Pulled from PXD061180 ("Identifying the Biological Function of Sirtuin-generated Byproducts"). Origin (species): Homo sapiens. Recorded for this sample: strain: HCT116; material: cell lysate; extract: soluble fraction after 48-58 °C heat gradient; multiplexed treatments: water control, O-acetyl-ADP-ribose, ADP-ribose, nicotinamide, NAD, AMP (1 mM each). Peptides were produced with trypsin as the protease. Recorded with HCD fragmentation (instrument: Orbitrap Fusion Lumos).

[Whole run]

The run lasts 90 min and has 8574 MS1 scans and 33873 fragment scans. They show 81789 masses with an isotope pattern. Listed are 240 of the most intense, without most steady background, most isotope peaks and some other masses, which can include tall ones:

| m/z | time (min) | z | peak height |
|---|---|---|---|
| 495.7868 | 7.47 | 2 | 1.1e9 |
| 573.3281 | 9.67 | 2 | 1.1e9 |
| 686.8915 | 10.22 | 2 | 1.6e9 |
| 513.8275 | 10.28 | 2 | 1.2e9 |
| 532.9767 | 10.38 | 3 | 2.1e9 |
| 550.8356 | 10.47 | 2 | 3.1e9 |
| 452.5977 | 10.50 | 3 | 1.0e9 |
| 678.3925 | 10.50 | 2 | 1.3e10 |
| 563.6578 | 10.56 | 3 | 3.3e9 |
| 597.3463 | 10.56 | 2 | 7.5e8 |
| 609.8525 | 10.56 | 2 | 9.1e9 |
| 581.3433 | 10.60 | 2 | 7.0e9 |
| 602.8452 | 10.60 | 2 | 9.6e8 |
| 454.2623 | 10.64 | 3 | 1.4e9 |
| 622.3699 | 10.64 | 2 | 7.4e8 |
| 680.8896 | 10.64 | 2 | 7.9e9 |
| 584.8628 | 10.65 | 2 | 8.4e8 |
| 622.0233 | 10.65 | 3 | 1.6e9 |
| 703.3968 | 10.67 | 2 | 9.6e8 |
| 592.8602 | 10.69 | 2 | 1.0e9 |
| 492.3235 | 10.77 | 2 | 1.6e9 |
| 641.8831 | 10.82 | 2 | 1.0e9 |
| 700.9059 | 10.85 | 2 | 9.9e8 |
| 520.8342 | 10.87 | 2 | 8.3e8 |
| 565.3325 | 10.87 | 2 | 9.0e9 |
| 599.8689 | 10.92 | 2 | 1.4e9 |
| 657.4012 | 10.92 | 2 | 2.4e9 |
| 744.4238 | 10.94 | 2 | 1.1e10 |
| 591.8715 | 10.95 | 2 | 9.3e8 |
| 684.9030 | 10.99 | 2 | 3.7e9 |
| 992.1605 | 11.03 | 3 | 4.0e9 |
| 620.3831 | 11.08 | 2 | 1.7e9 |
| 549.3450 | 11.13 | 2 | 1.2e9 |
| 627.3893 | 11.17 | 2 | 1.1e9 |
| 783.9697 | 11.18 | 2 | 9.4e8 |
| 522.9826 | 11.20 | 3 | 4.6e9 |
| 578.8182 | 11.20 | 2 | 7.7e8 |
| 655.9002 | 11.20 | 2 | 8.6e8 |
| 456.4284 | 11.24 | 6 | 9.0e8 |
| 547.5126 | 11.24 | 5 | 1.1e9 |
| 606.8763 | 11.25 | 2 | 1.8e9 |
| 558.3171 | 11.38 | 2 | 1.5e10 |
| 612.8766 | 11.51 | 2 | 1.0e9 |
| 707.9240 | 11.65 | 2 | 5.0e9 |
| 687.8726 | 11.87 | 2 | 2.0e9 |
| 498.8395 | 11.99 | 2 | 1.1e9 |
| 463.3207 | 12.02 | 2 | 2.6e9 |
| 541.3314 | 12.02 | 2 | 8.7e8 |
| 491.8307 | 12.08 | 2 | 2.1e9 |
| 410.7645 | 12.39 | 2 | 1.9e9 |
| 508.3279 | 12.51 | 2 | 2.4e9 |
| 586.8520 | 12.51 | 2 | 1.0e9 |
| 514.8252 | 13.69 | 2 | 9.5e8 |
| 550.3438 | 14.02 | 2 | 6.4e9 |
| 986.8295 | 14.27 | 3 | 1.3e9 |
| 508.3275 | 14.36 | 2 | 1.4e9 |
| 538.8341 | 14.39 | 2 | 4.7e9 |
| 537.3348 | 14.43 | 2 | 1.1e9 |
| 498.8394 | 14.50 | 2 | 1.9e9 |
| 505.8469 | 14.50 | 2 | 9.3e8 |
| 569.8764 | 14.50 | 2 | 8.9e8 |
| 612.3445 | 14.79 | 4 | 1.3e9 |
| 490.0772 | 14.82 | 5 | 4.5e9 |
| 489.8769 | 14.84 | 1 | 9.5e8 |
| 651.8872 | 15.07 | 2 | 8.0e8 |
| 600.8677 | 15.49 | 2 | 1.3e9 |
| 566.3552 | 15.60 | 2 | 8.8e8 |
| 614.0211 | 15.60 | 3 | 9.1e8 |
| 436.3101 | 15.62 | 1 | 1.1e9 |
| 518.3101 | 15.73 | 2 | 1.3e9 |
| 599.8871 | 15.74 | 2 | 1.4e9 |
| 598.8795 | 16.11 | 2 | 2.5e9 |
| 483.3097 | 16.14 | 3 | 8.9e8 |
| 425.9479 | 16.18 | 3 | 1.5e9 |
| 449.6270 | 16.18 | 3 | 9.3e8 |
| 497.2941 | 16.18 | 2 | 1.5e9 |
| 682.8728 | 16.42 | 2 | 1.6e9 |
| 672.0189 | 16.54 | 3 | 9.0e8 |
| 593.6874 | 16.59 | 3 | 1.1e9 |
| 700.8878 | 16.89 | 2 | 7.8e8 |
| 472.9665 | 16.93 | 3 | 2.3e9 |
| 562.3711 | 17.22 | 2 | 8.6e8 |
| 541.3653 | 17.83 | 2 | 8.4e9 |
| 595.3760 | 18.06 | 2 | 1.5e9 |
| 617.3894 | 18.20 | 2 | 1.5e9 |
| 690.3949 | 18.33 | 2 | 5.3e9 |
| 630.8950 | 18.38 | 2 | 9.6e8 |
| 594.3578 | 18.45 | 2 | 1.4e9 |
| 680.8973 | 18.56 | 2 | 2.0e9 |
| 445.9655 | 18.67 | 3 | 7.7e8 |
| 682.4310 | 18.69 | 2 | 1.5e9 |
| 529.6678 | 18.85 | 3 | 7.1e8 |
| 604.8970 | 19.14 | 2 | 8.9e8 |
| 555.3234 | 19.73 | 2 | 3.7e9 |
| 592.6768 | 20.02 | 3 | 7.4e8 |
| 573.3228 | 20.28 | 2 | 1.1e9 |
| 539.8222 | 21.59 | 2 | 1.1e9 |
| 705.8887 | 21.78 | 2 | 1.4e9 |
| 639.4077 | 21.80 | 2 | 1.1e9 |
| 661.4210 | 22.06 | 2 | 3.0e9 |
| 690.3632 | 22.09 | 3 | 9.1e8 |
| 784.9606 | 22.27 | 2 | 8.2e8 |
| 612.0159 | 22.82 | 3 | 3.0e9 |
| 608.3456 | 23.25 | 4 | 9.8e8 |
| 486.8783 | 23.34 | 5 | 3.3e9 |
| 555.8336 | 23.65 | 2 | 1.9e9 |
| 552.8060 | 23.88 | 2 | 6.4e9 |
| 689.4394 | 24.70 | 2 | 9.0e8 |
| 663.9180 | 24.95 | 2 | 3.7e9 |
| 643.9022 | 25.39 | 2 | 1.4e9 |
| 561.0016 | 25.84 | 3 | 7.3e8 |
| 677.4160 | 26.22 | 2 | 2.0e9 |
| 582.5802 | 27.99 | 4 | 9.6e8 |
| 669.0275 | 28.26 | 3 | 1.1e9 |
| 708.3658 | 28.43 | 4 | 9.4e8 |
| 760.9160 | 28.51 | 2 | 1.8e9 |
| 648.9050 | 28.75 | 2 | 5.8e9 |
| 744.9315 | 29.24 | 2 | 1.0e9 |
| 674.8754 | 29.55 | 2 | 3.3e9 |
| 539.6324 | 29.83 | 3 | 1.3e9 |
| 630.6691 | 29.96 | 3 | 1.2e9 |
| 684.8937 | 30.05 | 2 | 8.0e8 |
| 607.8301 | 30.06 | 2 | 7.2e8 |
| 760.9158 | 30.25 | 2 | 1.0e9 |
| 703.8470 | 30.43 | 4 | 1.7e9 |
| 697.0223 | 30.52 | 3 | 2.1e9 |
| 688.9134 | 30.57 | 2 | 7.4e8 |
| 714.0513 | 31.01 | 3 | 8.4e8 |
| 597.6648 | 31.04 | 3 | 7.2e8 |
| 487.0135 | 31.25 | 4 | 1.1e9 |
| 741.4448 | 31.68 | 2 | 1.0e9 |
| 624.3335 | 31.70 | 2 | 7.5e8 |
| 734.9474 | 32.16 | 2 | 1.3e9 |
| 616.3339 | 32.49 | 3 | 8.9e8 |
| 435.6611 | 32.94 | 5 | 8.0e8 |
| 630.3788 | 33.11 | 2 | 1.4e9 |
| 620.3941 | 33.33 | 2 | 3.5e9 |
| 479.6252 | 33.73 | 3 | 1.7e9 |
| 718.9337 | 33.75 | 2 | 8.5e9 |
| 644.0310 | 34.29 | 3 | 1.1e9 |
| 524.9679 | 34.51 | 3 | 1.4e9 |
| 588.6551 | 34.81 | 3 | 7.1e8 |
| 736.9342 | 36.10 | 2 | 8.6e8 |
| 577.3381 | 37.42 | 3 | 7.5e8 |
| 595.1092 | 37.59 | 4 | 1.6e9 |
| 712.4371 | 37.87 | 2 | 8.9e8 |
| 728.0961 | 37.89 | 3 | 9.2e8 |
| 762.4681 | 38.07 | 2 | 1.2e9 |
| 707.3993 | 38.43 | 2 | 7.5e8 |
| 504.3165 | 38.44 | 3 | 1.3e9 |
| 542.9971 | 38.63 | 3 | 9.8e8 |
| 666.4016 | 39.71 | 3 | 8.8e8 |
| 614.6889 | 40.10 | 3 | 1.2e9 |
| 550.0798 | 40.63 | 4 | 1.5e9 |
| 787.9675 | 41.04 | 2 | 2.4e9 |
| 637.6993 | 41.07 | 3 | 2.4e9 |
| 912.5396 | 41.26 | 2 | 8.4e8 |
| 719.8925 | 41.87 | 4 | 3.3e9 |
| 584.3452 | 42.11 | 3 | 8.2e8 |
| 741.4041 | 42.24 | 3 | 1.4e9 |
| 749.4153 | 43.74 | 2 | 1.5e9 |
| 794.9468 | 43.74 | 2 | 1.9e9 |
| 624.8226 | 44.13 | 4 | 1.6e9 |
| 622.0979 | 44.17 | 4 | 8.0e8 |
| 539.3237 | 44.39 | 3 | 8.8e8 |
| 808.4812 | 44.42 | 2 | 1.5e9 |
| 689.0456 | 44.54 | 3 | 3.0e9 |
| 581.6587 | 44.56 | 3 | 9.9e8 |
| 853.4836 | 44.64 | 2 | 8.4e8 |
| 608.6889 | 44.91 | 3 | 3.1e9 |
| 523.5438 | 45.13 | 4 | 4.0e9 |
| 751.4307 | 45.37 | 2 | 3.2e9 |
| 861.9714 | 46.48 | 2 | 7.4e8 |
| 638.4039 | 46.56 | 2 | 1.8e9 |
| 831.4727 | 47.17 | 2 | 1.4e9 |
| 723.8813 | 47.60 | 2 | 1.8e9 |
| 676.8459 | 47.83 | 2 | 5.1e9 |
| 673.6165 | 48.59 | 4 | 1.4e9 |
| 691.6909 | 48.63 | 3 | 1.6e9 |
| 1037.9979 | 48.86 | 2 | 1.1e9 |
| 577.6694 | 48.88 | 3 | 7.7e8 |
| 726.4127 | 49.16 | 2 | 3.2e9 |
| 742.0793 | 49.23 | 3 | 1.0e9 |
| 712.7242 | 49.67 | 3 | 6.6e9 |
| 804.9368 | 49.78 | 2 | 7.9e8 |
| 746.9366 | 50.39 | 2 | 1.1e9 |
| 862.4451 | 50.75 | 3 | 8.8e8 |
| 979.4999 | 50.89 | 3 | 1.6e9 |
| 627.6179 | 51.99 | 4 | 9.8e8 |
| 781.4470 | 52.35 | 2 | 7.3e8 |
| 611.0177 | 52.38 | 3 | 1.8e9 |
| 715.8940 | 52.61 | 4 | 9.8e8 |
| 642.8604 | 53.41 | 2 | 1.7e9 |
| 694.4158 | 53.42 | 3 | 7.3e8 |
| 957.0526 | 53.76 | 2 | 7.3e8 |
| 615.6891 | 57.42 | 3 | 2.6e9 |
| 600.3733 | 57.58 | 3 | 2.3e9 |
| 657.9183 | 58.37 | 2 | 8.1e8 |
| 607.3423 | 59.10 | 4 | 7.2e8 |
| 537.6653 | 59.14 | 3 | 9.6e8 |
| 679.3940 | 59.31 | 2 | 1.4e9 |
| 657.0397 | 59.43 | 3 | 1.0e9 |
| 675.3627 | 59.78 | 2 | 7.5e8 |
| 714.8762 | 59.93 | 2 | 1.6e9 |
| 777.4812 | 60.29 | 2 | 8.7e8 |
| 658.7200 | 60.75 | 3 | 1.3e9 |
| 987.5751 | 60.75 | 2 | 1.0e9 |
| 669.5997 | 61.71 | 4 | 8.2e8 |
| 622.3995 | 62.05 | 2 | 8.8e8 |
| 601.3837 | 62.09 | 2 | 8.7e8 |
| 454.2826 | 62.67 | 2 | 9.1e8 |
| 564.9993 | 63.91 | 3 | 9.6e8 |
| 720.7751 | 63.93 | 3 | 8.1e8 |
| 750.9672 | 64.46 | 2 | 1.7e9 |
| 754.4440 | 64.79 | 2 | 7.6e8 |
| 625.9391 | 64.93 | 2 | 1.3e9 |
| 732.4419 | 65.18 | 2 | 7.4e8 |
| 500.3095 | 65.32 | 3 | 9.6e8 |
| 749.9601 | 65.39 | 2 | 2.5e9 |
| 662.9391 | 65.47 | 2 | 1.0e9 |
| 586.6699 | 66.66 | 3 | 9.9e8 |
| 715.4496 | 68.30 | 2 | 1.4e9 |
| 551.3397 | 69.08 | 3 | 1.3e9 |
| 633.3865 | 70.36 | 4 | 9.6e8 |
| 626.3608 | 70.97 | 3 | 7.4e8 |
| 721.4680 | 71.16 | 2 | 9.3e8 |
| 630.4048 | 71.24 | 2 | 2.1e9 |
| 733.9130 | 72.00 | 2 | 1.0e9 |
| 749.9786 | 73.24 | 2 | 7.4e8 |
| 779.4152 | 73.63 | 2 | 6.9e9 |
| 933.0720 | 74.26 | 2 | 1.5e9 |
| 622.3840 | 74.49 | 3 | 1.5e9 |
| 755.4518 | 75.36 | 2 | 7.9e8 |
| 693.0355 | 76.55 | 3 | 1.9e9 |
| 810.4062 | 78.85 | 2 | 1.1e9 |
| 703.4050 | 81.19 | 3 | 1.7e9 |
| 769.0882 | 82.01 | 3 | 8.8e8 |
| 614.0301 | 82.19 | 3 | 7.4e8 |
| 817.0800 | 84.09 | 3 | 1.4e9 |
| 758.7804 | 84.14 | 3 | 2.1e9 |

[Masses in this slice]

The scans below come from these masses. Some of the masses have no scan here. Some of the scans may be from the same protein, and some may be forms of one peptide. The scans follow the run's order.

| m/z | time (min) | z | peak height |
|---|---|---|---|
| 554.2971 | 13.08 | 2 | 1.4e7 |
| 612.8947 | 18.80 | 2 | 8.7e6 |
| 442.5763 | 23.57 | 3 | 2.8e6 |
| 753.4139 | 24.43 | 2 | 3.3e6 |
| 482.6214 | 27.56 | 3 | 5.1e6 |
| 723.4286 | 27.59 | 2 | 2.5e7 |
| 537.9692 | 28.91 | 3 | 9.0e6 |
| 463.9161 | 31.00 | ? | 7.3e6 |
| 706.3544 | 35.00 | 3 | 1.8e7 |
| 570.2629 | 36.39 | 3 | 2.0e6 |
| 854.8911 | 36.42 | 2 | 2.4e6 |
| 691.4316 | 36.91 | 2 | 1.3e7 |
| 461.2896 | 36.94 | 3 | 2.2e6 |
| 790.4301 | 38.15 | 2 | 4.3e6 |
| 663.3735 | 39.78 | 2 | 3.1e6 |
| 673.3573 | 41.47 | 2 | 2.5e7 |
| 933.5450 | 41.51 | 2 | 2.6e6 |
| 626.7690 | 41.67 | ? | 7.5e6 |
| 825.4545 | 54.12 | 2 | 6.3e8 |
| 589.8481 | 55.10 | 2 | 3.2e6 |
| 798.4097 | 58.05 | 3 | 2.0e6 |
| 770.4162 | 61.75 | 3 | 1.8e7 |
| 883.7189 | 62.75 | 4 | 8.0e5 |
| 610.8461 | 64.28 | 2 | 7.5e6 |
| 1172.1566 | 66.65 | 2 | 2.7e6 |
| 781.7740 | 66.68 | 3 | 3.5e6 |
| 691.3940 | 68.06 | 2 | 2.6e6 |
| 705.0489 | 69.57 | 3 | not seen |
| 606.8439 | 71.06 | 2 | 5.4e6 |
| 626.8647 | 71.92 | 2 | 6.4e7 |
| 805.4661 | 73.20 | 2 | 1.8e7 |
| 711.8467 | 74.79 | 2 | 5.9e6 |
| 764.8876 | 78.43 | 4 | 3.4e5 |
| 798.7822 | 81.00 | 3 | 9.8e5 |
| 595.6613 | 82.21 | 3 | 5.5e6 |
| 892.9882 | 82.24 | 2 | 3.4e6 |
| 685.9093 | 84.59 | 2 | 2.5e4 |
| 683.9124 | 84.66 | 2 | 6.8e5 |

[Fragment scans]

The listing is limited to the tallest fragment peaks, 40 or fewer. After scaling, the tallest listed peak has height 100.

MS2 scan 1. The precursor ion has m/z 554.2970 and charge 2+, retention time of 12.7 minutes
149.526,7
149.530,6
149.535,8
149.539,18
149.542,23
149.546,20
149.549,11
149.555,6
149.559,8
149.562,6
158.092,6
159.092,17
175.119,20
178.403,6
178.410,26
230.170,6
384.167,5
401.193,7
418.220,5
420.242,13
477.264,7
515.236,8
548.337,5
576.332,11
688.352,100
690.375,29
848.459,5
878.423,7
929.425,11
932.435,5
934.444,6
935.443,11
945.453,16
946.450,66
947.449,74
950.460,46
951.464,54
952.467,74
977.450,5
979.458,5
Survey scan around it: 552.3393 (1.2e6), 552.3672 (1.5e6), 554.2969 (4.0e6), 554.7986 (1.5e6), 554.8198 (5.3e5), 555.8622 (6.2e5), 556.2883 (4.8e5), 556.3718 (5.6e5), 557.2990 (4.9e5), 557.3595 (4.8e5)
Sequence: [TMTpro]-DGVNWGR (prob. 99%)
Peak labels: 158.092: y1-NH3 | 159.092: Imm-W | 175.119: y1 | 401.193: y3-NH3 | 418.220: y3 | 420.242: b1 | 477.264: b2 | 515.236: y4-NH3 | 548.337: a3 | 576.332: b3 | 688.352: y6 | 690.375: b4

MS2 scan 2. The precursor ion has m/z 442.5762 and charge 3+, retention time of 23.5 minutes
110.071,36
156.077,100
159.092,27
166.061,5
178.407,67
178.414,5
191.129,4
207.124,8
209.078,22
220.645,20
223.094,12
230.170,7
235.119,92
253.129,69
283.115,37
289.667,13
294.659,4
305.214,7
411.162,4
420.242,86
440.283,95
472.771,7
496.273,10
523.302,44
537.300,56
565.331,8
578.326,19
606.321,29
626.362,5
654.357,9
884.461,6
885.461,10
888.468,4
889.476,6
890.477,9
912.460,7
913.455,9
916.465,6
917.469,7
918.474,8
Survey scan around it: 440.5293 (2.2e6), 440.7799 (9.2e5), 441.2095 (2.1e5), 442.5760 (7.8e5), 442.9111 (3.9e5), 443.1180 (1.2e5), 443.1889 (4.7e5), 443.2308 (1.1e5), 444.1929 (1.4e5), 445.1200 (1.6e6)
Sequence: no reliable match

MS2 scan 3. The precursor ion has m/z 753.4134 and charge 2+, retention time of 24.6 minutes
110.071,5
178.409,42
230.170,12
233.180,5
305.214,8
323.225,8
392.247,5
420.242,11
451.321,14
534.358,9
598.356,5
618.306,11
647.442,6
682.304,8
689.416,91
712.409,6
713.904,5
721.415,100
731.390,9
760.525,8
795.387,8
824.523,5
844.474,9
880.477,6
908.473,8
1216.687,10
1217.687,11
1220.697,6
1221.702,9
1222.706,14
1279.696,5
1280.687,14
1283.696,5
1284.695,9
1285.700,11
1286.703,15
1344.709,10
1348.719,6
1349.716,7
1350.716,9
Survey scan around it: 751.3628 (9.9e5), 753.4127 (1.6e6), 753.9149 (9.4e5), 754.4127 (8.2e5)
Sequence: [TMTpro]-DM[Oxidation]DIIM[Oxidation]K[TMTpro] (prob. 90%)
Peak labels: 305.214: tag ion | 392.247: a1 | 420.242: b1 | 451.321: y1 | 534.358: y2-CH4SO | 598.356: y2 | 618.306: b3-CH4SO | 647.442: y3-CH4SO | 682.304: b3 | 721.415: prec-CH4SO++ | 731.390: b4-CH4SO | 760.525: y4-CH4SO | 795.387: b4 | 824.523: y4 | 844.474: b5-CH4SO | 880.477: a5 | 908.473: b5

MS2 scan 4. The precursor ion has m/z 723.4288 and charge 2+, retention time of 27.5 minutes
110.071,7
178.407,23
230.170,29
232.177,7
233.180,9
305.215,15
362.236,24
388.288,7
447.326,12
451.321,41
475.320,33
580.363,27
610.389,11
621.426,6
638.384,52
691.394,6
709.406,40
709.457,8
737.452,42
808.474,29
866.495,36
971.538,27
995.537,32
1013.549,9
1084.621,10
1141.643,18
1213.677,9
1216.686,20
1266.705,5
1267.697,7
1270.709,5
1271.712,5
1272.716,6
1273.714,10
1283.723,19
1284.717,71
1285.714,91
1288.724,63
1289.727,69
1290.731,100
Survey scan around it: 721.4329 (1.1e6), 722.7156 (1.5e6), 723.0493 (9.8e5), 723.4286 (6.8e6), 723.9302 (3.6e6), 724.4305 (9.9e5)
Sequence: [TMTpro]-GLYVEEK[TMTpro] (prob. 99%)
Peak labels: 305.215: tag ion | 362.236: b1 | 447.326: a2 | 451.321: y1 | 475.320: b2 | 580.363: y2 | 610.389: a3 | 638.384: b3 | 691.394: y3-H2O | 709.406: y3 | 709.457: a4 | 737.452: b4 | 808.474: y4 | 866.495: b5 | 971.538: y5 | 995.537: b6 | 1084.621: y6

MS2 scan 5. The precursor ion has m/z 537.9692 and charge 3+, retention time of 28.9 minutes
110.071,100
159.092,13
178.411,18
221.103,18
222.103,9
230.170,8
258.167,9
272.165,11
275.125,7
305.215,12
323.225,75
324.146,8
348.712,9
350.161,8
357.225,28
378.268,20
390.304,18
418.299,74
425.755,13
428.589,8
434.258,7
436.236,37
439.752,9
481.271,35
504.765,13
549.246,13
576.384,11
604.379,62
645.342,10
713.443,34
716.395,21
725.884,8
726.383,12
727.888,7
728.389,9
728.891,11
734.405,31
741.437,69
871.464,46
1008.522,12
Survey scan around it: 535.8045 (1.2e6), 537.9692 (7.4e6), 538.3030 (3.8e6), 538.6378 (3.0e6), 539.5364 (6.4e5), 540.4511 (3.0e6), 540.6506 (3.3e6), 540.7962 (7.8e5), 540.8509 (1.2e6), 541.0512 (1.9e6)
Sequence: unassigned

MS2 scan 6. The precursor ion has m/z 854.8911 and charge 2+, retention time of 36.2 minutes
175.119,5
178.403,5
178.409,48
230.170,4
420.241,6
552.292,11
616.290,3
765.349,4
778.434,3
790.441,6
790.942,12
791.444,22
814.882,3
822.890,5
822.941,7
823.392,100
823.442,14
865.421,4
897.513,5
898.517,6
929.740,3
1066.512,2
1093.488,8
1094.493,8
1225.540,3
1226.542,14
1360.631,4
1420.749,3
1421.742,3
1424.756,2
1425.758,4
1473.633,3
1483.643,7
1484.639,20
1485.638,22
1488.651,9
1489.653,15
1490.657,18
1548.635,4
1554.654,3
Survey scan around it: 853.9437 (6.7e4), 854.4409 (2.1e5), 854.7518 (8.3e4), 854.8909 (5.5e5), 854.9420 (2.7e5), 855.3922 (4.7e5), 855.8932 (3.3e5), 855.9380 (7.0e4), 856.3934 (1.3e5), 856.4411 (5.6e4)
Sequence: [TMTpro]-DC[Carbamidomethyl]ANVNDFFM[Oxidation]R (prob. 90%)
Peak labels: 175.119: y1 | 420.241: b1 | 552.292: y4-CH4SO | 616.290: y4 | 765.349: b4 | 822.890: prec-CH4SO++ | 1093.488: b7 | 1094.493: b7 13C | 1225.540: y10-CH4SO

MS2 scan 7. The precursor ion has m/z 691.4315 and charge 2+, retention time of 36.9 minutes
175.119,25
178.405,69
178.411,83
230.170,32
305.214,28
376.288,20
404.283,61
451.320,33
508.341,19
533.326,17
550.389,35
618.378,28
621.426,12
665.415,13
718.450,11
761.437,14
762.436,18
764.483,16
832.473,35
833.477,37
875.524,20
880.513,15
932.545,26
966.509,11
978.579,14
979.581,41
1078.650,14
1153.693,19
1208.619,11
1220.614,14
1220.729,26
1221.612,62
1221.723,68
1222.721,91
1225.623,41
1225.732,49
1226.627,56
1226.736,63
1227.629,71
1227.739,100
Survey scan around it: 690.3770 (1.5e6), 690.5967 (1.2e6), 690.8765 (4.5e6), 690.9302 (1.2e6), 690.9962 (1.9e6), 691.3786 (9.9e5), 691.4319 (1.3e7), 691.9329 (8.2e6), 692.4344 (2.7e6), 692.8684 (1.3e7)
Sequence: [TMTpro]-VVDVDVK[TMTpro] (prob. 90%); else [TMTpro]-VEVEAVK[TMTpro] (prob. 10%)
Peak labels (best match): 305.214: tag ion | 376.288: a1 | 404.283: b1 | 451.320: y1 | 550.389: y2 | 618.378: b3 | 665.415: y3 | 764.483: y4 | 832.473: b5 | 833.477: b5 13C | 978.579: y6

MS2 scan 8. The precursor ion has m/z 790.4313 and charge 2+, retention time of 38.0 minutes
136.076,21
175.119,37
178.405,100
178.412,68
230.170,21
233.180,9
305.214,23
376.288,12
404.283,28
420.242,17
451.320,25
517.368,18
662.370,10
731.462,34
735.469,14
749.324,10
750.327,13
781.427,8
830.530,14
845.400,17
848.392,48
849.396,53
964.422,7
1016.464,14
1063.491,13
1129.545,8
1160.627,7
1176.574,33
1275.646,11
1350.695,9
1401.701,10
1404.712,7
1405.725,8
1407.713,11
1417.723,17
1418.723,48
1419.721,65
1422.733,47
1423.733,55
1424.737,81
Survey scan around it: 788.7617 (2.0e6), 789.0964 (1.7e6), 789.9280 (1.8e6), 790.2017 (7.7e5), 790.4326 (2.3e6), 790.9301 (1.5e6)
Sequence: [TMTpro]-DYFDGNLK[TMTpro] (prob. 45%); else [TMTpro]-VLVDVPC[Carbamidomethyl]TTDR with an M+1 precursor (prob. 10%); else another sequence or form (prob. 45%)
Peak labels (best match): 136.076: Imm-Y | 305.214: tag ion | 420.242: b1 | 451.320: y1 | 735.469: y4 | 781.427: prec-H2O++ | 845.400: b4 | 1016.464: b6 | 1129.545: b7 | 1160.627: y7

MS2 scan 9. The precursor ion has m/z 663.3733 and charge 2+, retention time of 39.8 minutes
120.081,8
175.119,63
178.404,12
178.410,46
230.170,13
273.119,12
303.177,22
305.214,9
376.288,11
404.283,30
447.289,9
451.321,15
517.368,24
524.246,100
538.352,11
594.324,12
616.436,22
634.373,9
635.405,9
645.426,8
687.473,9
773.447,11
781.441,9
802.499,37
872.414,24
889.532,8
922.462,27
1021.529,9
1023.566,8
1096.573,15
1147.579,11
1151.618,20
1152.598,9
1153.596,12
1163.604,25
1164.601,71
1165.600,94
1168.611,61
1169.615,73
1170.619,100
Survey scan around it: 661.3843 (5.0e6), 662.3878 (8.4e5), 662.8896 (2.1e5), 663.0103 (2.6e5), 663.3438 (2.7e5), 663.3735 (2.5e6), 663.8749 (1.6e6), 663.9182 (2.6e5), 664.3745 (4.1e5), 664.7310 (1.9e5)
Sequence: [TMTpro]-SIEFLEQR (prob. 90%)
Peak labels: 120.081: Imm-F | 175.119: y1 | 303.177: y2 | 305.214: tag ion | 634.373: b3 | 781.441: b4 | 1023.566: b6 | 1151.618: b7

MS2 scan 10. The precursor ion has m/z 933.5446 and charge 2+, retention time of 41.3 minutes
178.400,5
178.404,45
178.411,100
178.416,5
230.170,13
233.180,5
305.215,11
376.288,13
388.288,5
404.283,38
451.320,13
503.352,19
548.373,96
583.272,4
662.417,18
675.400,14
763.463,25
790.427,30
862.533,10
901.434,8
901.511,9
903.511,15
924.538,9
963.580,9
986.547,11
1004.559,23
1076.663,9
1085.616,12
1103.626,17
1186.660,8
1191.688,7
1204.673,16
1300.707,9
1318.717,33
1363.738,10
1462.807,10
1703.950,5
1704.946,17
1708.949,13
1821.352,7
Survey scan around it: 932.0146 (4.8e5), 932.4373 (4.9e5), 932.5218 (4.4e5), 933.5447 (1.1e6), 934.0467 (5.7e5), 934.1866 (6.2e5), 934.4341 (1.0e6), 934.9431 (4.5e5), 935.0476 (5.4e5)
Sequence: [TMTpro]-VVGDDLTVTNPK[TMTpro] (prob. 99%)
Peak labels: 305.215: tag ion | 376.288: a1 | 404.283: b1 | 451.320: y1 | 503.352: b2 | 548.373: y2 | 662.417: y3 | 675.400: b4 | 763.463: y4 | 790.427: b5 | 862.533: y5 | 903.511: b6 | 924.538: prec-H2O++ | 963.580: y6 | 986.547: b7-H2O | 1004.559: b7 | 1076.663: y7 | 1085.616: b8-H2O | 1103.626: b8 | 1186.660: b9-H2O | 1191.688: y8 | 1204.673: b9 | 1300.707: b10-H2O | 1318.717: b10 | 1363.738: y10 | 1462.807: y11

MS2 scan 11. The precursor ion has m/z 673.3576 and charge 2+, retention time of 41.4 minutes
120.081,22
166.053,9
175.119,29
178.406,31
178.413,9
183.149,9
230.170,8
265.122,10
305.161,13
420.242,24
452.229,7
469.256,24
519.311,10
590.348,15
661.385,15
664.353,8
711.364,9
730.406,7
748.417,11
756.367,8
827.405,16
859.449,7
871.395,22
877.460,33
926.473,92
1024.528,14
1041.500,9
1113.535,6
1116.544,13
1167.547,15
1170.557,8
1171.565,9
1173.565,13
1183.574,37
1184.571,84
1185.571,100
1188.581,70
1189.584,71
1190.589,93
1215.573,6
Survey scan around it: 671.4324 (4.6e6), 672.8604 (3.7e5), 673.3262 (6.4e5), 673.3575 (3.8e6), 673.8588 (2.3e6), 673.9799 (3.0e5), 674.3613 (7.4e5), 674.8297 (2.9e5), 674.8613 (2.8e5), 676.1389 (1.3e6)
Sequence: [TMTpro]-DVAASEFFR (prob. 99%)
Peak labels: 120.081: Imm-F | 175.119: y1 | 305.161: y2-NH3 | 420.242: b1 | 452.229: y3-NH3 | 469.256: y3 | 519.311: b2 | 590.348: b3 | 661.385: b4 | 664.353: prec-H2O++ | 730.406: b5-H2O | 748.417: b5 | 756.367: y6 | 827.405: y7 | 859.449: b6-H2O | 877.460: b6 | 926.473: y8 | 1024.528: b7

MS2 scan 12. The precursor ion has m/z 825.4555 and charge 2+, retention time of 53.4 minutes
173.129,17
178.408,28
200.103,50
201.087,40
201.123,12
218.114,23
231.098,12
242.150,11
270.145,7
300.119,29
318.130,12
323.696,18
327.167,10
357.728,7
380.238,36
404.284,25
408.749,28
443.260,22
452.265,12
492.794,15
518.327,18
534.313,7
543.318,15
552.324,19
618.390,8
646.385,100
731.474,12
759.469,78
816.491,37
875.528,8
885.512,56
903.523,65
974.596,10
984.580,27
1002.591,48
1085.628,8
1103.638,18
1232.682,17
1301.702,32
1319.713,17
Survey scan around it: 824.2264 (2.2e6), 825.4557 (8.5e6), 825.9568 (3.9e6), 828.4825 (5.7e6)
Sequence: [TMTpro]-VNQIGSVTESIQA (prob. 50%); else [TMTpro]-VNQIGSVTESLQA (prob. 50%)
Peak labels (best match): 173.129: int. VT-CO | 200.103: y2-H2O | 201.087: y2-NH3 | 201.123: int. VT | 218.114: y2 | 231.098: int. TE | 242.150: int. QI | 300.119: int. TES-H2O | 318.130: int. TES | 404.284: b1 | 518.327: b2 | 618.390: a3 | 646.385: b3 | 731.474: a4 | 759.469: b4 | 816.491: b5 | 875.528: a6 | 885.512: b6-H2O | 903.523: b6 | 974.596: a7 | 984.580: b7-H2O | 1002.591: b7 | 1085.628: b8-H2O | 1103.638: b8 | 1232.682: b9 | 1301.702: b10-H2O | 1319.713: b10

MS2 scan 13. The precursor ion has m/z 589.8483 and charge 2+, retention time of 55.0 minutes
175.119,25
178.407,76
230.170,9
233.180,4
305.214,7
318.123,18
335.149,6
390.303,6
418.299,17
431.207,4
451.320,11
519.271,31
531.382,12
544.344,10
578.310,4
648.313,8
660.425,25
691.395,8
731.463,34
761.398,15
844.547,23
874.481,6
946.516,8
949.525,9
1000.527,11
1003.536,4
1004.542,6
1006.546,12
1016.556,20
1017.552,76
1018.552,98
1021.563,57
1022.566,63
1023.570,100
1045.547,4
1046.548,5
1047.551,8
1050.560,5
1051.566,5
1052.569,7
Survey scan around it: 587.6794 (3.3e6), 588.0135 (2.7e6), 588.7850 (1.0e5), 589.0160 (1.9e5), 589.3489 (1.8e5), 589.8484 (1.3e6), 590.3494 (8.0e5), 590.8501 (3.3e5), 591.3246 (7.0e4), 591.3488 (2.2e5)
Sequence: [TMTpro]-LLEALC[Carbamidomethyl]R (prob. 99%)
Peak labels: 175.119: y1 | 305.214: tag ion | 318.123: y2-NH3 | 335.149: y2 | 390.303: a1 | 418.299: b1 | 431.207: y3-NH3 | 519.271: y4 | 531.382: b2 | 648.313: y5 | 660.425: b3 | 731.463: b4 | 761.398: y6 | 844.547: b5

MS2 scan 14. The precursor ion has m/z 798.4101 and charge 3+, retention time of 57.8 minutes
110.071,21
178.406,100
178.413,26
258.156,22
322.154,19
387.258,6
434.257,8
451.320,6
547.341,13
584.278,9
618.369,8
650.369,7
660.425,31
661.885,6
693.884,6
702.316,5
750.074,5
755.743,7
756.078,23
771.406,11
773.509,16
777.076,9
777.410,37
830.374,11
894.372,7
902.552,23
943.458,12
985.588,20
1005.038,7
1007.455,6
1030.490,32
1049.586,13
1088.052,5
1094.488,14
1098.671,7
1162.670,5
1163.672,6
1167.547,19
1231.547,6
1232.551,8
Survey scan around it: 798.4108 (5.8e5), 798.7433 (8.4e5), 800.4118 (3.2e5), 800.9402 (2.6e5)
Sequence: [TMTpro]-EILLEM[Oxidation]IHSIQNSQDM[Oxidation]R (prob. 99%)
Peak labels: 110.071: Imm-H | 258.156: y2-CH4SO | 322.154: y2 | 434.257: b1 | 547.341: b2 | 650.369: b8++ | 660.425: b3 | 693.884: b9++ | 702.316: y6-CH4SO | 773.509: b4 | 777.076: prec-CH4SO+++ | 830.374: y7-CH4SO | 894.372: y7 | 902.552: b5 | 943.458: y8-CH4SO | 985.588: b6-CH4SO | 1007.455: y8 | 1030.490: y9-CH4SO | 1049.586: b6 | 1094.488: y9 | 1098.671: b7-CH4SO | 1162.670: b7 | 1163.672: b7 13C | 1167.547: y10-CH4SO | 1231.547: y10 | 1232.551: y10 13C

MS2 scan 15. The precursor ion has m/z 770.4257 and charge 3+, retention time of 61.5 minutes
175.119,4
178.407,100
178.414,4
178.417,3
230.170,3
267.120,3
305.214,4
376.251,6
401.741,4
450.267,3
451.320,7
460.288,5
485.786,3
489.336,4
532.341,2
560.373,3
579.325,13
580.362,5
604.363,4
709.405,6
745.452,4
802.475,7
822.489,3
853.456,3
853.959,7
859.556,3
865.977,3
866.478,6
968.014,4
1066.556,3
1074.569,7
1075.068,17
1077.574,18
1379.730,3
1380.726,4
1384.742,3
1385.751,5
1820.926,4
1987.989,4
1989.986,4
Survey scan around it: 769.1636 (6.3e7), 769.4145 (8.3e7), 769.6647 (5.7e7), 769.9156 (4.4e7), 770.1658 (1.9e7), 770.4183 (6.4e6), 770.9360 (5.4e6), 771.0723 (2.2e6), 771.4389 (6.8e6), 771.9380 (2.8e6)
Sequence: [TMTpro]-ALAGQGPAAGLEM[Oxidation]LEEK[TMTpro] (prob. 99%)
Peak labels: 305.214: tag ion | 376.251: b1 | 451.320: y1 | 489.336: b2 | 560.373: b3 | 580.362: y2 | 709.405: y3 | 745.452: b5 | 802.475: b6 | 822.489: y4 | 1820.926: y15

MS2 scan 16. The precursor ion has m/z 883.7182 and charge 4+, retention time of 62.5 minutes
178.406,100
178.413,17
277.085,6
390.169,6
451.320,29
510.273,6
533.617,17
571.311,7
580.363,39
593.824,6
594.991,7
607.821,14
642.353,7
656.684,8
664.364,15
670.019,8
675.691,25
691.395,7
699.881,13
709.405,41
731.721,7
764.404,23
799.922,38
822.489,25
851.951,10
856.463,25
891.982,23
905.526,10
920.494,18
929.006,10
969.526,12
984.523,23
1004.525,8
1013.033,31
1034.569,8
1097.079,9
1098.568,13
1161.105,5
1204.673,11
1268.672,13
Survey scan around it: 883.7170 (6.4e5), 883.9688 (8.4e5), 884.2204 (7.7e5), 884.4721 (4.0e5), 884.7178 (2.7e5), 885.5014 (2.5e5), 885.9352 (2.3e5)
Against scan 15, the neutral mass is about 1222.59 Da heavier. Shared peaks include scan 15's y1, y2, y3 and y4.
Sequence: [TMTpro]-AEHHGLAGHLAEALAGQGPAAGLEM[Oxidation]LEEK[TMTpro] (prob. 99%)
Peak labels: 277.085: int. EM[Oxidation] | 390.169: int. LEM[Oxidation] | 451.320: y1 | 533.617: b13+++ | 571.311: b14+++ | 580.363: y2 | 594.991: b15+++ | 607.821: b9++ | 642.353: b3 | 656.684: b17+++ | 664.364: b10++ | 675.691: b18+++ | 691.395: y3-H2O | 699.881: b11++ | 709.405: y3 | 731.721: b20+++ | 764.404: b12++ | 799.922: b13++ | 822.489: y4 | 856.463: b14++ | 891.982: b15++ | 905.526: y5-CH4SO | 920.494: b16++ | 969.526: y5 | 984.523: b17++ | 1004.525: b18-NH3++ | 1013.033: b18++ | 1034.569: y6-CH4SO | 1097.079: b20++ | 1098.568: y6 | 1161.105: b22++ | 1204.673: y8-CH4SO | 1268.672: y8

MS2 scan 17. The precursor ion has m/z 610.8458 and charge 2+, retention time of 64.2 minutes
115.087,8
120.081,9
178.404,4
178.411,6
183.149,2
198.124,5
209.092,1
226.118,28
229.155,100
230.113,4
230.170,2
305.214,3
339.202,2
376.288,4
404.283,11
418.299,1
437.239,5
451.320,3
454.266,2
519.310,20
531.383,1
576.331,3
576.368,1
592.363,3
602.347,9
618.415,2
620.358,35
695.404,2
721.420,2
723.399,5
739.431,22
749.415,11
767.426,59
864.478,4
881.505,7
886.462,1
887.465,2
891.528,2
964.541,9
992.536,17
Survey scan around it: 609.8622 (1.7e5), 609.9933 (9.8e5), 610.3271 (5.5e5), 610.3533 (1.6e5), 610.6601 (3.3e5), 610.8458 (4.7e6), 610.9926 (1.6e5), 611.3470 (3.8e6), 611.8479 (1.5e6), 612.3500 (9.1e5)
Sequence: [TMTpro]-VDTFPQPL (prob. 99%)
Peak labels: 120.081: Imm-F | 198.124: int. PQ-CO | 226.118: int. PQ | 229.155: y2 | 305.214: tag ion | 339.202: y3-H2O | 376.288: a1 | 404.283: b1 | 437.239: y4-NH3 | 454.266: y4 | 519.310: b2 | 592.363: a3 | 602.347: b3-H2O | 620.358: b3 | 739.431: a4 | 749.415: b4-H2O | 767.426: b4 | 864.478: b5 | 964.541: a6 | 992.536: b6

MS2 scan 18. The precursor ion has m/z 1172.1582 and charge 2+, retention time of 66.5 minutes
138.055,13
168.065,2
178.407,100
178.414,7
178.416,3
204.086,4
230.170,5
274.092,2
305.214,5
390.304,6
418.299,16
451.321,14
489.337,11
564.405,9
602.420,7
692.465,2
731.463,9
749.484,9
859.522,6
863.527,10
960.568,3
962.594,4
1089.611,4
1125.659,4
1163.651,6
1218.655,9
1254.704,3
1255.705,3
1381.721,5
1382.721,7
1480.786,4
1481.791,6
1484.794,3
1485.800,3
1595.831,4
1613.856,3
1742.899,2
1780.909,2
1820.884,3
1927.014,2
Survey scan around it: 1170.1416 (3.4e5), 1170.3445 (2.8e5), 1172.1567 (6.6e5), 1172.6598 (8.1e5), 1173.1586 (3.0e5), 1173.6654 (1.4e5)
Sequence: [TMTpro]-IALEQTEEYVNGQLK[TMTpro] (prob. 99%)
Peak labels: 305.214: tag ion | 390.304: a1 | 418.299: b1 | 451.321: y1 | 489.337: b2 | 564.405: y2 | 602.420: b3 | 692.465: y3 | 731.463: b4 | 749.484: y4 | 859.522: b5 | 863.527: y5 | 960.568: b6 | 962.594: y6 | 1089.611: b7 | 1125.659: y7 | 1163.651: prec-NH3++ | 1218.655: b8 | 1254.704: y8 | 1255.705: y8 13C | 1381.721: b9 | 1382.721: b9 13C | 1480.786: b10 | 1481.791: b10 13C | 1484.794: y10 | 1485.800: y10 13C | 1595.831: y11-NH3

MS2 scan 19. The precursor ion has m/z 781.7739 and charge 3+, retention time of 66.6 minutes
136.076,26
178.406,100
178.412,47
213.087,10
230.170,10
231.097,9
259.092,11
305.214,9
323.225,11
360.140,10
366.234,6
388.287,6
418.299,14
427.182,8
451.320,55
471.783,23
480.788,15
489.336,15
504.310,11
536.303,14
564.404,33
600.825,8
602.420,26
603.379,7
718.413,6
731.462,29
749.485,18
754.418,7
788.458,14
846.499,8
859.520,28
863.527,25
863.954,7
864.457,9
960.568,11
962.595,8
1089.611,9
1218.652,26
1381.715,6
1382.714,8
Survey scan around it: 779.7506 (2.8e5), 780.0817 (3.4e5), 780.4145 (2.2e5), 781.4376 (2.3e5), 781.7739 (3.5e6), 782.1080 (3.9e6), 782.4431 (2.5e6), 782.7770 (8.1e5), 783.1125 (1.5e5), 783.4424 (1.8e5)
Same neutral mass as scan 18, at another charge and at about the same time. Shared peaks include scan 18's b7, b8, b9, y1, y2, y4, y5 and y6.
Sequence: [TMTpro]-IALEQTEEYVNGQLK[TMTpro] (prob. 99%)
Peak labels: 136.076: Imm-Y | 213.087: int. TE-H2O | 231.097: int. TE | 259.092: int. EE | 305.214: tag ion | 360.140: int. TEE | 418.299: b1 | 451.320: y1 | 489.336: b2 | 564.404: y2 | 602.420: b3 | 731.462: b4 | 749.485: y4 | 846.499: y5-NH3 | 859.520: b5 | 863.527: y5 | 960.568: b6 | 962.595: y6 | 1089.611: b7 | 1218.652: b8 | 1381.715: b9 | 1382.714: b9 13C

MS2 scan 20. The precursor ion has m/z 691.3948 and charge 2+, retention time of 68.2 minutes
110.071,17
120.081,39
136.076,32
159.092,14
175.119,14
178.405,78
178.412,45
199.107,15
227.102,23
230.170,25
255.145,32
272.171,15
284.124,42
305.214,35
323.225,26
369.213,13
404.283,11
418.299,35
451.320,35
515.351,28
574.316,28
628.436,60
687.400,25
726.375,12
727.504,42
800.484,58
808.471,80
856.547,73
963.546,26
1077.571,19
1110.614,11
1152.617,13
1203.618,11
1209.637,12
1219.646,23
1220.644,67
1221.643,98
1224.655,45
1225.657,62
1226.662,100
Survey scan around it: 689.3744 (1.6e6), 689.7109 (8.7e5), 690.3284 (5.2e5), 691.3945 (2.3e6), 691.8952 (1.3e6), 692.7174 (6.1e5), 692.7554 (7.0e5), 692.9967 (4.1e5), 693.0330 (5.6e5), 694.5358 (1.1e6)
Sequence: [TMTpro]-PGDLLYFPR (prob. 99%)
Peak labels: 120.081: Imm-F | 136.076: Imm-Y | 175.119: y1 | 255.145: y2-NH3 | 272.171: y2 | 305.214: tag ion | 574.316: b3 | 687.400: b4 | 800.484: b5 | 808.471: y6 | 963.546: b6 | 1110.614: b7

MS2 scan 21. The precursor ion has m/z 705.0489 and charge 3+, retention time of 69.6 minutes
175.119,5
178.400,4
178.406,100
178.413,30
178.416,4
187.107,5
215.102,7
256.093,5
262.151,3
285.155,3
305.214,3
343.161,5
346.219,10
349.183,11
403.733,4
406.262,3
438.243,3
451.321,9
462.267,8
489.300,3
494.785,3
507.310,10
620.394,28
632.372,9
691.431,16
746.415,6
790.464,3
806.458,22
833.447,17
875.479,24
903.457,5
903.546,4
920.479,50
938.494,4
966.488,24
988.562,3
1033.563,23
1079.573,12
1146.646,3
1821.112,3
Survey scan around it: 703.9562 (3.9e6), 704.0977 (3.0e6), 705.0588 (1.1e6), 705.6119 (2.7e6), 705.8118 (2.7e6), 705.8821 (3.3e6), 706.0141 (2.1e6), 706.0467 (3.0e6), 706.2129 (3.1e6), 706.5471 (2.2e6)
Sequence: [TMTpro]-TTLADC[Carbamidomethyl]LISSNGIISSR with an M+1 precursor (prob. 99%)
Peak labels: 175.119: y1 | 262.151: y2 | 285.155: int. NGI | 305.214: tag ion | 349.183: y3 | 406.262: b1 | 462.267: y4 | 489.300: b2-H2O | 507.310: b2 | 620.394: b3 | 632.372: y6 | 691.431: b4 | 746.415: y7 | 806.458: b5 | 833.447: y8 | 903.457: y9-NH3 | 920.479: y9 | 938.494: a6 | 966.488: b6 | 1033.563: y10 | 1079.573: b7 | 1146.646: y11

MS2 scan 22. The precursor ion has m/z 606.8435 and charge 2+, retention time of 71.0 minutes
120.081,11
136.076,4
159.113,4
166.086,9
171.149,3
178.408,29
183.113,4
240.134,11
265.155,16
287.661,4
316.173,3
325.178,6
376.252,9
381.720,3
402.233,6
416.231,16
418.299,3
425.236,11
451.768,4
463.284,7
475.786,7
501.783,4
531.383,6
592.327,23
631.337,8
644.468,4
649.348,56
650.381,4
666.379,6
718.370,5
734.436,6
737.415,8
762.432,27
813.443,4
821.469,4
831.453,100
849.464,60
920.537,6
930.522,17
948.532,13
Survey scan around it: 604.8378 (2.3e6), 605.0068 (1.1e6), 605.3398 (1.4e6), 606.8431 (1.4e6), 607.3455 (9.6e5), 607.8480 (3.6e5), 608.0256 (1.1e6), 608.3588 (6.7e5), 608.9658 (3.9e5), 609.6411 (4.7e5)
Sequence: [TMTpro]-ASEGLSVVF (prob. 99%)
Peak labels: 120.081: Imm-F | 166.086: y1 | 265.155: y2 | 376.252: b1 | 463.284: b2 | 592.327: b3 | 631.337: b4-H2O | 649.348: b4 | 734.436: a5 | 762.432: b5 | 821.469: a6 | 831.453: b6-H2O | 849.464: b6 | 920.537: a7 | 930.522: b7-H2O | 948.532: b7

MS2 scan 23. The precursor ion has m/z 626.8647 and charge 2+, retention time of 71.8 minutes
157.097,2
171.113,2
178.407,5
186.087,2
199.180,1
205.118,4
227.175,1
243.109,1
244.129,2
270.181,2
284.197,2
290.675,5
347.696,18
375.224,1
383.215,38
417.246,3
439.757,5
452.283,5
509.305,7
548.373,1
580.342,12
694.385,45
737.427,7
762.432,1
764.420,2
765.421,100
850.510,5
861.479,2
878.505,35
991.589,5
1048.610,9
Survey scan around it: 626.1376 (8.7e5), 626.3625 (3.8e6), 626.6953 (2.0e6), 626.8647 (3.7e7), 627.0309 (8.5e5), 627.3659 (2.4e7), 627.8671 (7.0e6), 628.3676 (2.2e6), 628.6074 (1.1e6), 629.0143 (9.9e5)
Sequence: [TMTpro]-FGANAILGVS (prob. 99%)
Peak labels: 157.097: int. GV | 171.113: int. LG | 186.087: int. AN | 199.180: int. IL-CO | 205.118: y2 | 227.175: int. IL | 243.109: int. GAN | 244.129: y3-H2O | 270.181: int. LGV | 284.197: int. ILG | 375.224: y4 | 452.283: b1 | 509.305: b2 | 580.342: b3 | 694.385: b4 | 737.427: a5 | 765.421: b5 | 850.510: a6 | 861.479: b6-NH3 | 878.505: b6 | 991.589: b7 | 1048.610: b8

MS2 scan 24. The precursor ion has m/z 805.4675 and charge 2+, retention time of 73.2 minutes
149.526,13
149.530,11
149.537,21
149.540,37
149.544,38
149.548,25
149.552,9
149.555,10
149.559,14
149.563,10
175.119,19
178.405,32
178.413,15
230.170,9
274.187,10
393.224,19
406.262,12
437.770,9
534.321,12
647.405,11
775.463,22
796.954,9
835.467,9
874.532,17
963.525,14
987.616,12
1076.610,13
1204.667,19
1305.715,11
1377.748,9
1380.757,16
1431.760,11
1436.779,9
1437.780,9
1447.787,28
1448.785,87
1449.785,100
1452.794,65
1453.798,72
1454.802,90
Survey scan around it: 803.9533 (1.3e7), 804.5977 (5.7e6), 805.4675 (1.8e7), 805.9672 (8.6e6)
Sequence: [TMTpro]-TQLQVLTEAFR (prob. 99%)
Peak labels: 175.119: y1 | 393.224: y3 | 406.262: b1 | 534.321: b2 | 647.405: b3 | 775.463: b4 | 796.954: prec-NH3++ | 835.467: y7 | 874.532: b5 | 963.525: y8 | 987.616: b6 | 1076.610: y9 | 1204.667: y10

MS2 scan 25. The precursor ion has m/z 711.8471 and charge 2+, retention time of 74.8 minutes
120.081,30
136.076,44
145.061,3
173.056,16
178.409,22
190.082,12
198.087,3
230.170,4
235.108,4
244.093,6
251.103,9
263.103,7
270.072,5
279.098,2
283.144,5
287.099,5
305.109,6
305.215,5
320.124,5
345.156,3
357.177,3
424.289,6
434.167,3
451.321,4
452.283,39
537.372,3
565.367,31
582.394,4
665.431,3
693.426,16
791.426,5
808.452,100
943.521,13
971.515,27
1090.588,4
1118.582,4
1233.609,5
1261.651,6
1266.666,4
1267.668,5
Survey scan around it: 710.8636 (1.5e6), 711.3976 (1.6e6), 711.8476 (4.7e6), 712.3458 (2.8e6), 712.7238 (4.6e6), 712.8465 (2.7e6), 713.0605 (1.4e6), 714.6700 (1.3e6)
Sequence: [TMTpro]-FLQDYFDGN (prob. 99%)
Peak labels: 120.081: Imm-F | 136.076: Imm-Y | 173.056: y2-NH3 | 190.082: y2 | 235.108: int. FD-CO | 244.093: int. QD | 251.103: int. DY-CO | 263.103: int. FD | 279.098: int. DY | 287.099: y3-H2O | 305.109: y3 | 305.215: tag ion | 320.124: int. FDG | 357.177: int. LQD | 424.289: a1 | 434.167: y4-H2O | 452.283: b1 | 537.372: a2 | 565.367: b2 | 665.431: a3 | 693.426: b3 | 791.426: b4-NH3 | 808.452: b4 | 943.521: a5 | 971.515: b5 | 1090.588: a6 | 1118.582: b6 | 1233.609: b7

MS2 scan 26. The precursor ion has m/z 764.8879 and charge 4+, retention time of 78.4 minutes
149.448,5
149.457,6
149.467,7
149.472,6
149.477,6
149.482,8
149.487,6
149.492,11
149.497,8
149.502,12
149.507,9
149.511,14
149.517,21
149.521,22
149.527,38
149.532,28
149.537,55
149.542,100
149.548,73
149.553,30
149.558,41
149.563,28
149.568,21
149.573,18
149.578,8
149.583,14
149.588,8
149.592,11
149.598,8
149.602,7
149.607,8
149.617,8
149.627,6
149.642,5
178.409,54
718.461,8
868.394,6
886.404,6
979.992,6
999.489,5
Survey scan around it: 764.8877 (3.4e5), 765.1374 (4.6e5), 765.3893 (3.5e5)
Sequence: [TMTpro]-FAHTNVESLVNEYDDNGEGIILFR (prob. 60%); else another sequence or form (prob. 40%)
Peak labels: 718.461: y6

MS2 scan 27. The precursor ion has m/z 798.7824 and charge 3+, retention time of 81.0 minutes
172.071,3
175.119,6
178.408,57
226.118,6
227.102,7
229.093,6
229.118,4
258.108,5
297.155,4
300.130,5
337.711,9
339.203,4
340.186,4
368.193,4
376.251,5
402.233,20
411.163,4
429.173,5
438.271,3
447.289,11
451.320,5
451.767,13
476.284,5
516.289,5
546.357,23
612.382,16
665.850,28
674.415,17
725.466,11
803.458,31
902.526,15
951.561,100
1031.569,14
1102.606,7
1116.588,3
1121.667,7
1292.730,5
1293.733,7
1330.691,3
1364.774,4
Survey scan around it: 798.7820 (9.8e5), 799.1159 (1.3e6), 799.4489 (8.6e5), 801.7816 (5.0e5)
Sequence: [TMTpro]-AAVQEVEAGNGIPELPQLVR (prob. 99%)
Peak labels: 172.071: int. GN | 175.119: y1 | 226.118: int. PQ | 227.102: int. PE | 229.093: int. GNG | 229.118: int. EV | 258.108: int. QE | 300.130: int. AGNG | 339.203: int. LPQ | 340.186: int. IPE | 376.251: b1 | 438.271: int. PQLV | 447.289: b2 | 476.284: y8++ | 546.357: b3 | 612.382: y5 | 674.415: b4 | 725.466: y6 | 803.458: b5 | 902.526: b6 | 951.561: y8 | 1031.569: b7 | 1102.606: b8 | 1121.667: y10 | 1292.730: y12 | 1330.691: b11

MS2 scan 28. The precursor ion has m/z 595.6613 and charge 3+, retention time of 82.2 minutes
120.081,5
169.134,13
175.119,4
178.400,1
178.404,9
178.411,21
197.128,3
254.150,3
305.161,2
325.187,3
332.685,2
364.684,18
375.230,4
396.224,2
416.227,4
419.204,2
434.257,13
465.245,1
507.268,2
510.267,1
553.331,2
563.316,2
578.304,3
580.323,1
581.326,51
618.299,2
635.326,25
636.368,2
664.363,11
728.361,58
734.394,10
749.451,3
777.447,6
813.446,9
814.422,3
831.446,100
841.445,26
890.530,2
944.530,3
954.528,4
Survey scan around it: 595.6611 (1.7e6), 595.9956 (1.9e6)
Sequence: [TMTpro]-EFM[Oxidation]ILPVGAANFR (prob. 99%)
Peak labels: 120.081: Imm-F | 169.134: int. PV-CO | 175.119: y1 | 197.128: int. PV | 254.150: int. PVG | 305.161: y2-NH3 | 325.187: int. PVGA | 396.224: int. PVGAA | 416.227: y8++ | 419.204: y3-NH3 | 434.257: b1 | 507.268: y4 | 510.267: int. PVGAAN | 553.331: a2 | 563.316: b2-H2O | 578.304: y5 | 581.326: b2 | 618.299: y6-NH3 | 635.326: y6 | 664.363: b3-CH4SO | 728.361: b3 | 734.394: y7 | 777.447: b4-CH4SO | 813.446: a4 | 814.422: y8-NH3 | 831.446: y8 | 841.445: b4 | 890.530: b5-CH4SO | 944.530: y9 | 954.528: b5

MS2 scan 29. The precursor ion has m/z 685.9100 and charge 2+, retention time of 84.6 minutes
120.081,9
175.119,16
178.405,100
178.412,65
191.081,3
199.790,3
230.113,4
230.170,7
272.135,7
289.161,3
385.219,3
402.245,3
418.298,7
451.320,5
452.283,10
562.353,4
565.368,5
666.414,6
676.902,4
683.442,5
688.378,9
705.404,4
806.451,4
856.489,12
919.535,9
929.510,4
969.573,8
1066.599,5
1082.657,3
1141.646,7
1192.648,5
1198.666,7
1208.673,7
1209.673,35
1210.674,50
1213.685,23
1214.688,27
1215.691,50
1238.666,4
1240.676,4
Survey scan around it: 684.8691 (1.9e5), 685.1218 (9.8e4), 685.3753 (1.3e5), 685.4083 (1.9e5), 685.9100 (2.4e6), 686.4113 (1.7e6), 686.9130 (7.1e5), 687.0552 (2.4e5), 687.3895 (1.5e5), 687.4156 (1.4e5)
Sequence: [TMTpro]-FLTW[Trp->Kynurenin]ILNR (prob. 90%)
Peak labels: 120.081: Imm-F | 175.119: y1 | 272.135: y2-NH3 | 289.161: y2 | 385.219: y3-NH3 | 402.245: y3 | 452.283: b1 | 565.368: b2 | 666.414: b3 | 676.902: prec-H2O++ | 688.378: y5-NH3 | 705.404: y5 | 806.451: y6 | 856.489: b4 | 919.535: y7 | 969.573: b5 | 1082.657: b6

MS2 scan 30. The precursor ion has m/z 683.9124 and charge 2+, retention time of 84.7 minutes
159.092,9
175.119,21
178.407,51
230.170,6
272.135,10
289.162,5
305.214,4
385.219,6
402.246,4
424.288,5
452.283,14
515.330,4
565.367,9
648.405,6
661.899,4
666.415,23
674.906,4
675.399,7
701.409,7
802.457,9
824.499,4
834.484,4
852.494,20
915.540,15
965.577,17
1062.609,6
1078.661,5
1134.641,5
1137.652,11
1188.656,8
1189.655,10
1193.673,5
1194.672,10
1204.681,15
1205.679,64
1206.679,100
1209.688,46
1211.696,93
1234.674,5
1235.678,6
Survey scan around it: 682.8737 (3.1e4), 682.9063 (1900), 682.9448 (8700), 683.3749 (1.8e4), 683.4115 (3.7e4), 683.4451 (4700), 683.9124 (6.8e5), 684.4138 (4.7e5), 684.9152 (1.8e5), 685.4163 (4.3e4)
Against scan 29, this peptide measures about 4.00 Da lighter. The peaks in common include scan 29's b1, b2, b3, y1, y2 and y3. Shifted by that mass: that scan's b4 to 852.494, b5 to 965.577, b6 to 1078.661, y5 to 701.409, y6 to 802.457.
Sequence: [TMTpro]-FLTWILNR (prob. 99%)
Peak labels: 159.092: Imm-W | 175.119: y1 | 272.135: y2-NH3 | 289.162: y2 | 305.214: tag ion | 385.219: y3-NH3 | 402.246: y3 | 424.288: a1 | 452.283: b1 | 515.330: y4 | 565.367: b2 | 648.405: b3-H2O | 666.415: b3 | 674.906: prec-H2O++ | 675.399: prec-NH3++ | 701.409: y5 | 802.457: y6 | 824.499: a4 | 834.484: b4-H2O | 852.494: b4 | 915.540: y7 | 965.577: b5 | 1078.661: b6

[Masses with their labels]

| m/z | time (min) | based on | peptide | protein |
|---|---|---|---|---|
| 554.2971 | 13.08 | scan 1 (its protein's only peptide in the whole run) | [TMTpro]-DGVNWGR | BCL2L1 (or a close relative) (rests on one peptide) |
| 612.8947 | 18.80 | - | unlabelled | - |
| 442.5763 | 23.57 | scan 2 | unlabelled | - |
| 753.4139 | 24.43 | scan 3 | [TMTpro]-DM[Oxidation]DIIM[Oxidation]K[TMTpro] | RIOK1 |
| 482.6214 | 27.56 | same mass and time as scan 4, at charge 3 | [TMTpro]-GLYVEEK[TMTpro] | EFL1 |
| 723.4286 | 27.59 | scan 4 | [TMTpro]-GLYVEEK[TMTpro] | EFL1 |
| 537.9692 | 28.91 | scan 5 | unlabelled | - |
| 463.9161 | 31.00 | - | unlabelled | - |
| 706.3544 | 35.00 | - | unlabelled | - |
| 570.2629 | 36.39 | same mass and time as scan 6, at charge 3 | [TMTpro]-DC[Carbamidomethyl]ANVNDFFM[Oxidation]R | RIOK1 |
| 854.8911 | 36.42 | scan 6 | [TMTpro]-DC[Carbamidomethyl]ANVNDFFM[Oxidation]R | RIOK1 |
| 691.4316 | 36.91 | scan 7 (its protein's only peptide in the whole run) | [TMTpro]-VVDVDVK[TMTpro] | KIF3B (rests on one peptide) |
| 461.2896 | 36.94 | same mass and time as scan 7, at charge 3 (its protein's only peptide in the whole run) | [TMTpro]-VVDVDVK[TMTpro] | KIF3B (rests on one peptide) |
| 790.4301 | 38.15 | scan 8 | [TMTpro]-DYFDGNLK[TMTpro] (only a guess) | PDIA3, if the peptide is right |
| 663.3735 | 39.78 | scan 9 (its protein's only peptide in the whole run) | [TMTpro]-SIEFLEQR | SMG6 (rests on one peptide) |
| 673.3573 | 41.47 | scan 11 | [TMTpro]-DVAASEFFR | ENO1 |
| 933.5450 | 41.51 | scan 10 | [TMTpro]-VVGDDLTVTNPK[TMTpro] | ENO1 |
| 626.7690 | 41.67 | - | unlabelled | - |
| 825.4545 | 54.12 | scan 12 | [TMTpro]-VNQIGSVTESIQA (I or L uncertain) | ENO1 (or a close relative) |
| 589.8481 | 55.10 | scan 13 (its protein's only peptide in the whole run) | [TMTpro]-LLEALC[Carbamidomethyl]R | FANCE (rests on one peptide) |
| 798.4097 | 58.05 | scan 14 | [TMTpro]-EILLEM[Oxidation]IHSIQNSQDM[Oxidation]R | BAG2 |
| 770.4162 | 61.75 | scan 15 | [TMTpro]-ALAGQGPAAGLEM[Oxidation]LEEK[TMTpro] | KLC3 |
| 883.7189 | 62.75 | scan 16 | [TMTpro]-AEHHGLAGHLAEALAGQGPAAGLEM[Oxidation]LEEK[TMTpro] | KLC3 |
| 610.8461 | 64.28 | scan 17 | [TMTpro]-VDTFPQPL | FTSJ1 |
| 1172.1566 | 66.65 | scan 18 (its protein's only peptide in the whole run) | [TMTpro]-IALEQTEEYVNGQLK[TMTpro] | LSM6 (rests on one peptide) |
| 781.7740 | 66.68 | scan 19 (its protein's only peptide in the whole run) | [TMTpro]-IALEQTEEYVNGQLK[TMTpro] | LSM6 (rests on one peptide) |
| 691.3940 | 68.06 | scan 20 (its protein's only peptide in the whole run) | [TMTpro]-PGDLLYFPR | RIOX2 (or a close relative) (rests on one peptide) |
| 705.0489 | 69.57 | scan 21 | [TMTpro]-TTLADC[Carbamidomethyl]LISSNGIISSR with an M+1 precursor | EFL1 |
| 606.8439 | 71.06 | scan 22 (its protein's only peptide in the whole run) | [TMTpro]-ASEGLSVVF | MAGEB2 (rests on one peptide) |
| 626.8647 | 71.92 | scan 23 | [TMTpro]-FGANAILGVS | ENO1 (or a close relative) |
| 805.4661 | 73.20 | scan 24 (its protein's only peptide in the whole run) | [TMTpro]-TQLQVLTEAFR | PEF1 (rests on one peptide) |
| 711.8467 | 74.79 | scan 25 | [TMTpro]-FLQDYFDGN | PDIA3 |
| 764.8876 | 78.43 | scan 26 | [TMTpro]-FAHTNVESLVNEYDDNGEGIILFR (uncertain) | PDIA3, if the peptide is right |
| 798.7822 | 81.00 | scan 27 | [TMTpro]-AAVQEVEAGNGIPELPQLVR | PTPN23 |
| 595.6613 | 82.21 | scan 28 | [TMTpro]-EFM[Oxidation]ILPVGAANFR | ENO1 |
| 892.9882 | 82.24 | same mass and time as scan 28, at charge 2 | [TMTpro]-EFM[Oxidation]ILPVGAANFR | ENO1 |
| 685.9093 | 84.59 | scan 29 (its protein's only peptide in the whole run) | [TMTpro]-FLTW[Trp->Kynurenin]ILNR | NARS1 (rests on one peptide) |
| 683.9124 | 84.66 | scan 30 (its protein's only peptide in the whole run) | [TMTpro]-FLTWILNR | NARS1 (rests on one peptide) |

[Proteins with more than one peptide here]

- Scans 3 and 6: 2 peptides of Serine/threonine-protein kinase RIO1 (RIOK1, Q9BRS2). These scans cover residues 360-370 and 443-449 of its 568 residues.
- Scans 4 and 21: 2 peptides of Elongation factor-like GTPase 1 (EFL1, Q7Z2Z2). These scans cover residues 33-49 and 1099-1105 of its 1120 residues.
- Scans 10, 11, 12, 23 and 28: 5 peptides of Alpha-enolase (ENO1, P06733). These scans cover residues 106-115, 167-179, 245-253, 315-326 and 344-356 of its 434 residues. 2 of the peptides could also come from a close relative.
- Scans 15 and 16: 2 peptides of Kinesin light chain 3 (KLC3, Q6P597). These scans cover residues 39-67 of its 504 residues.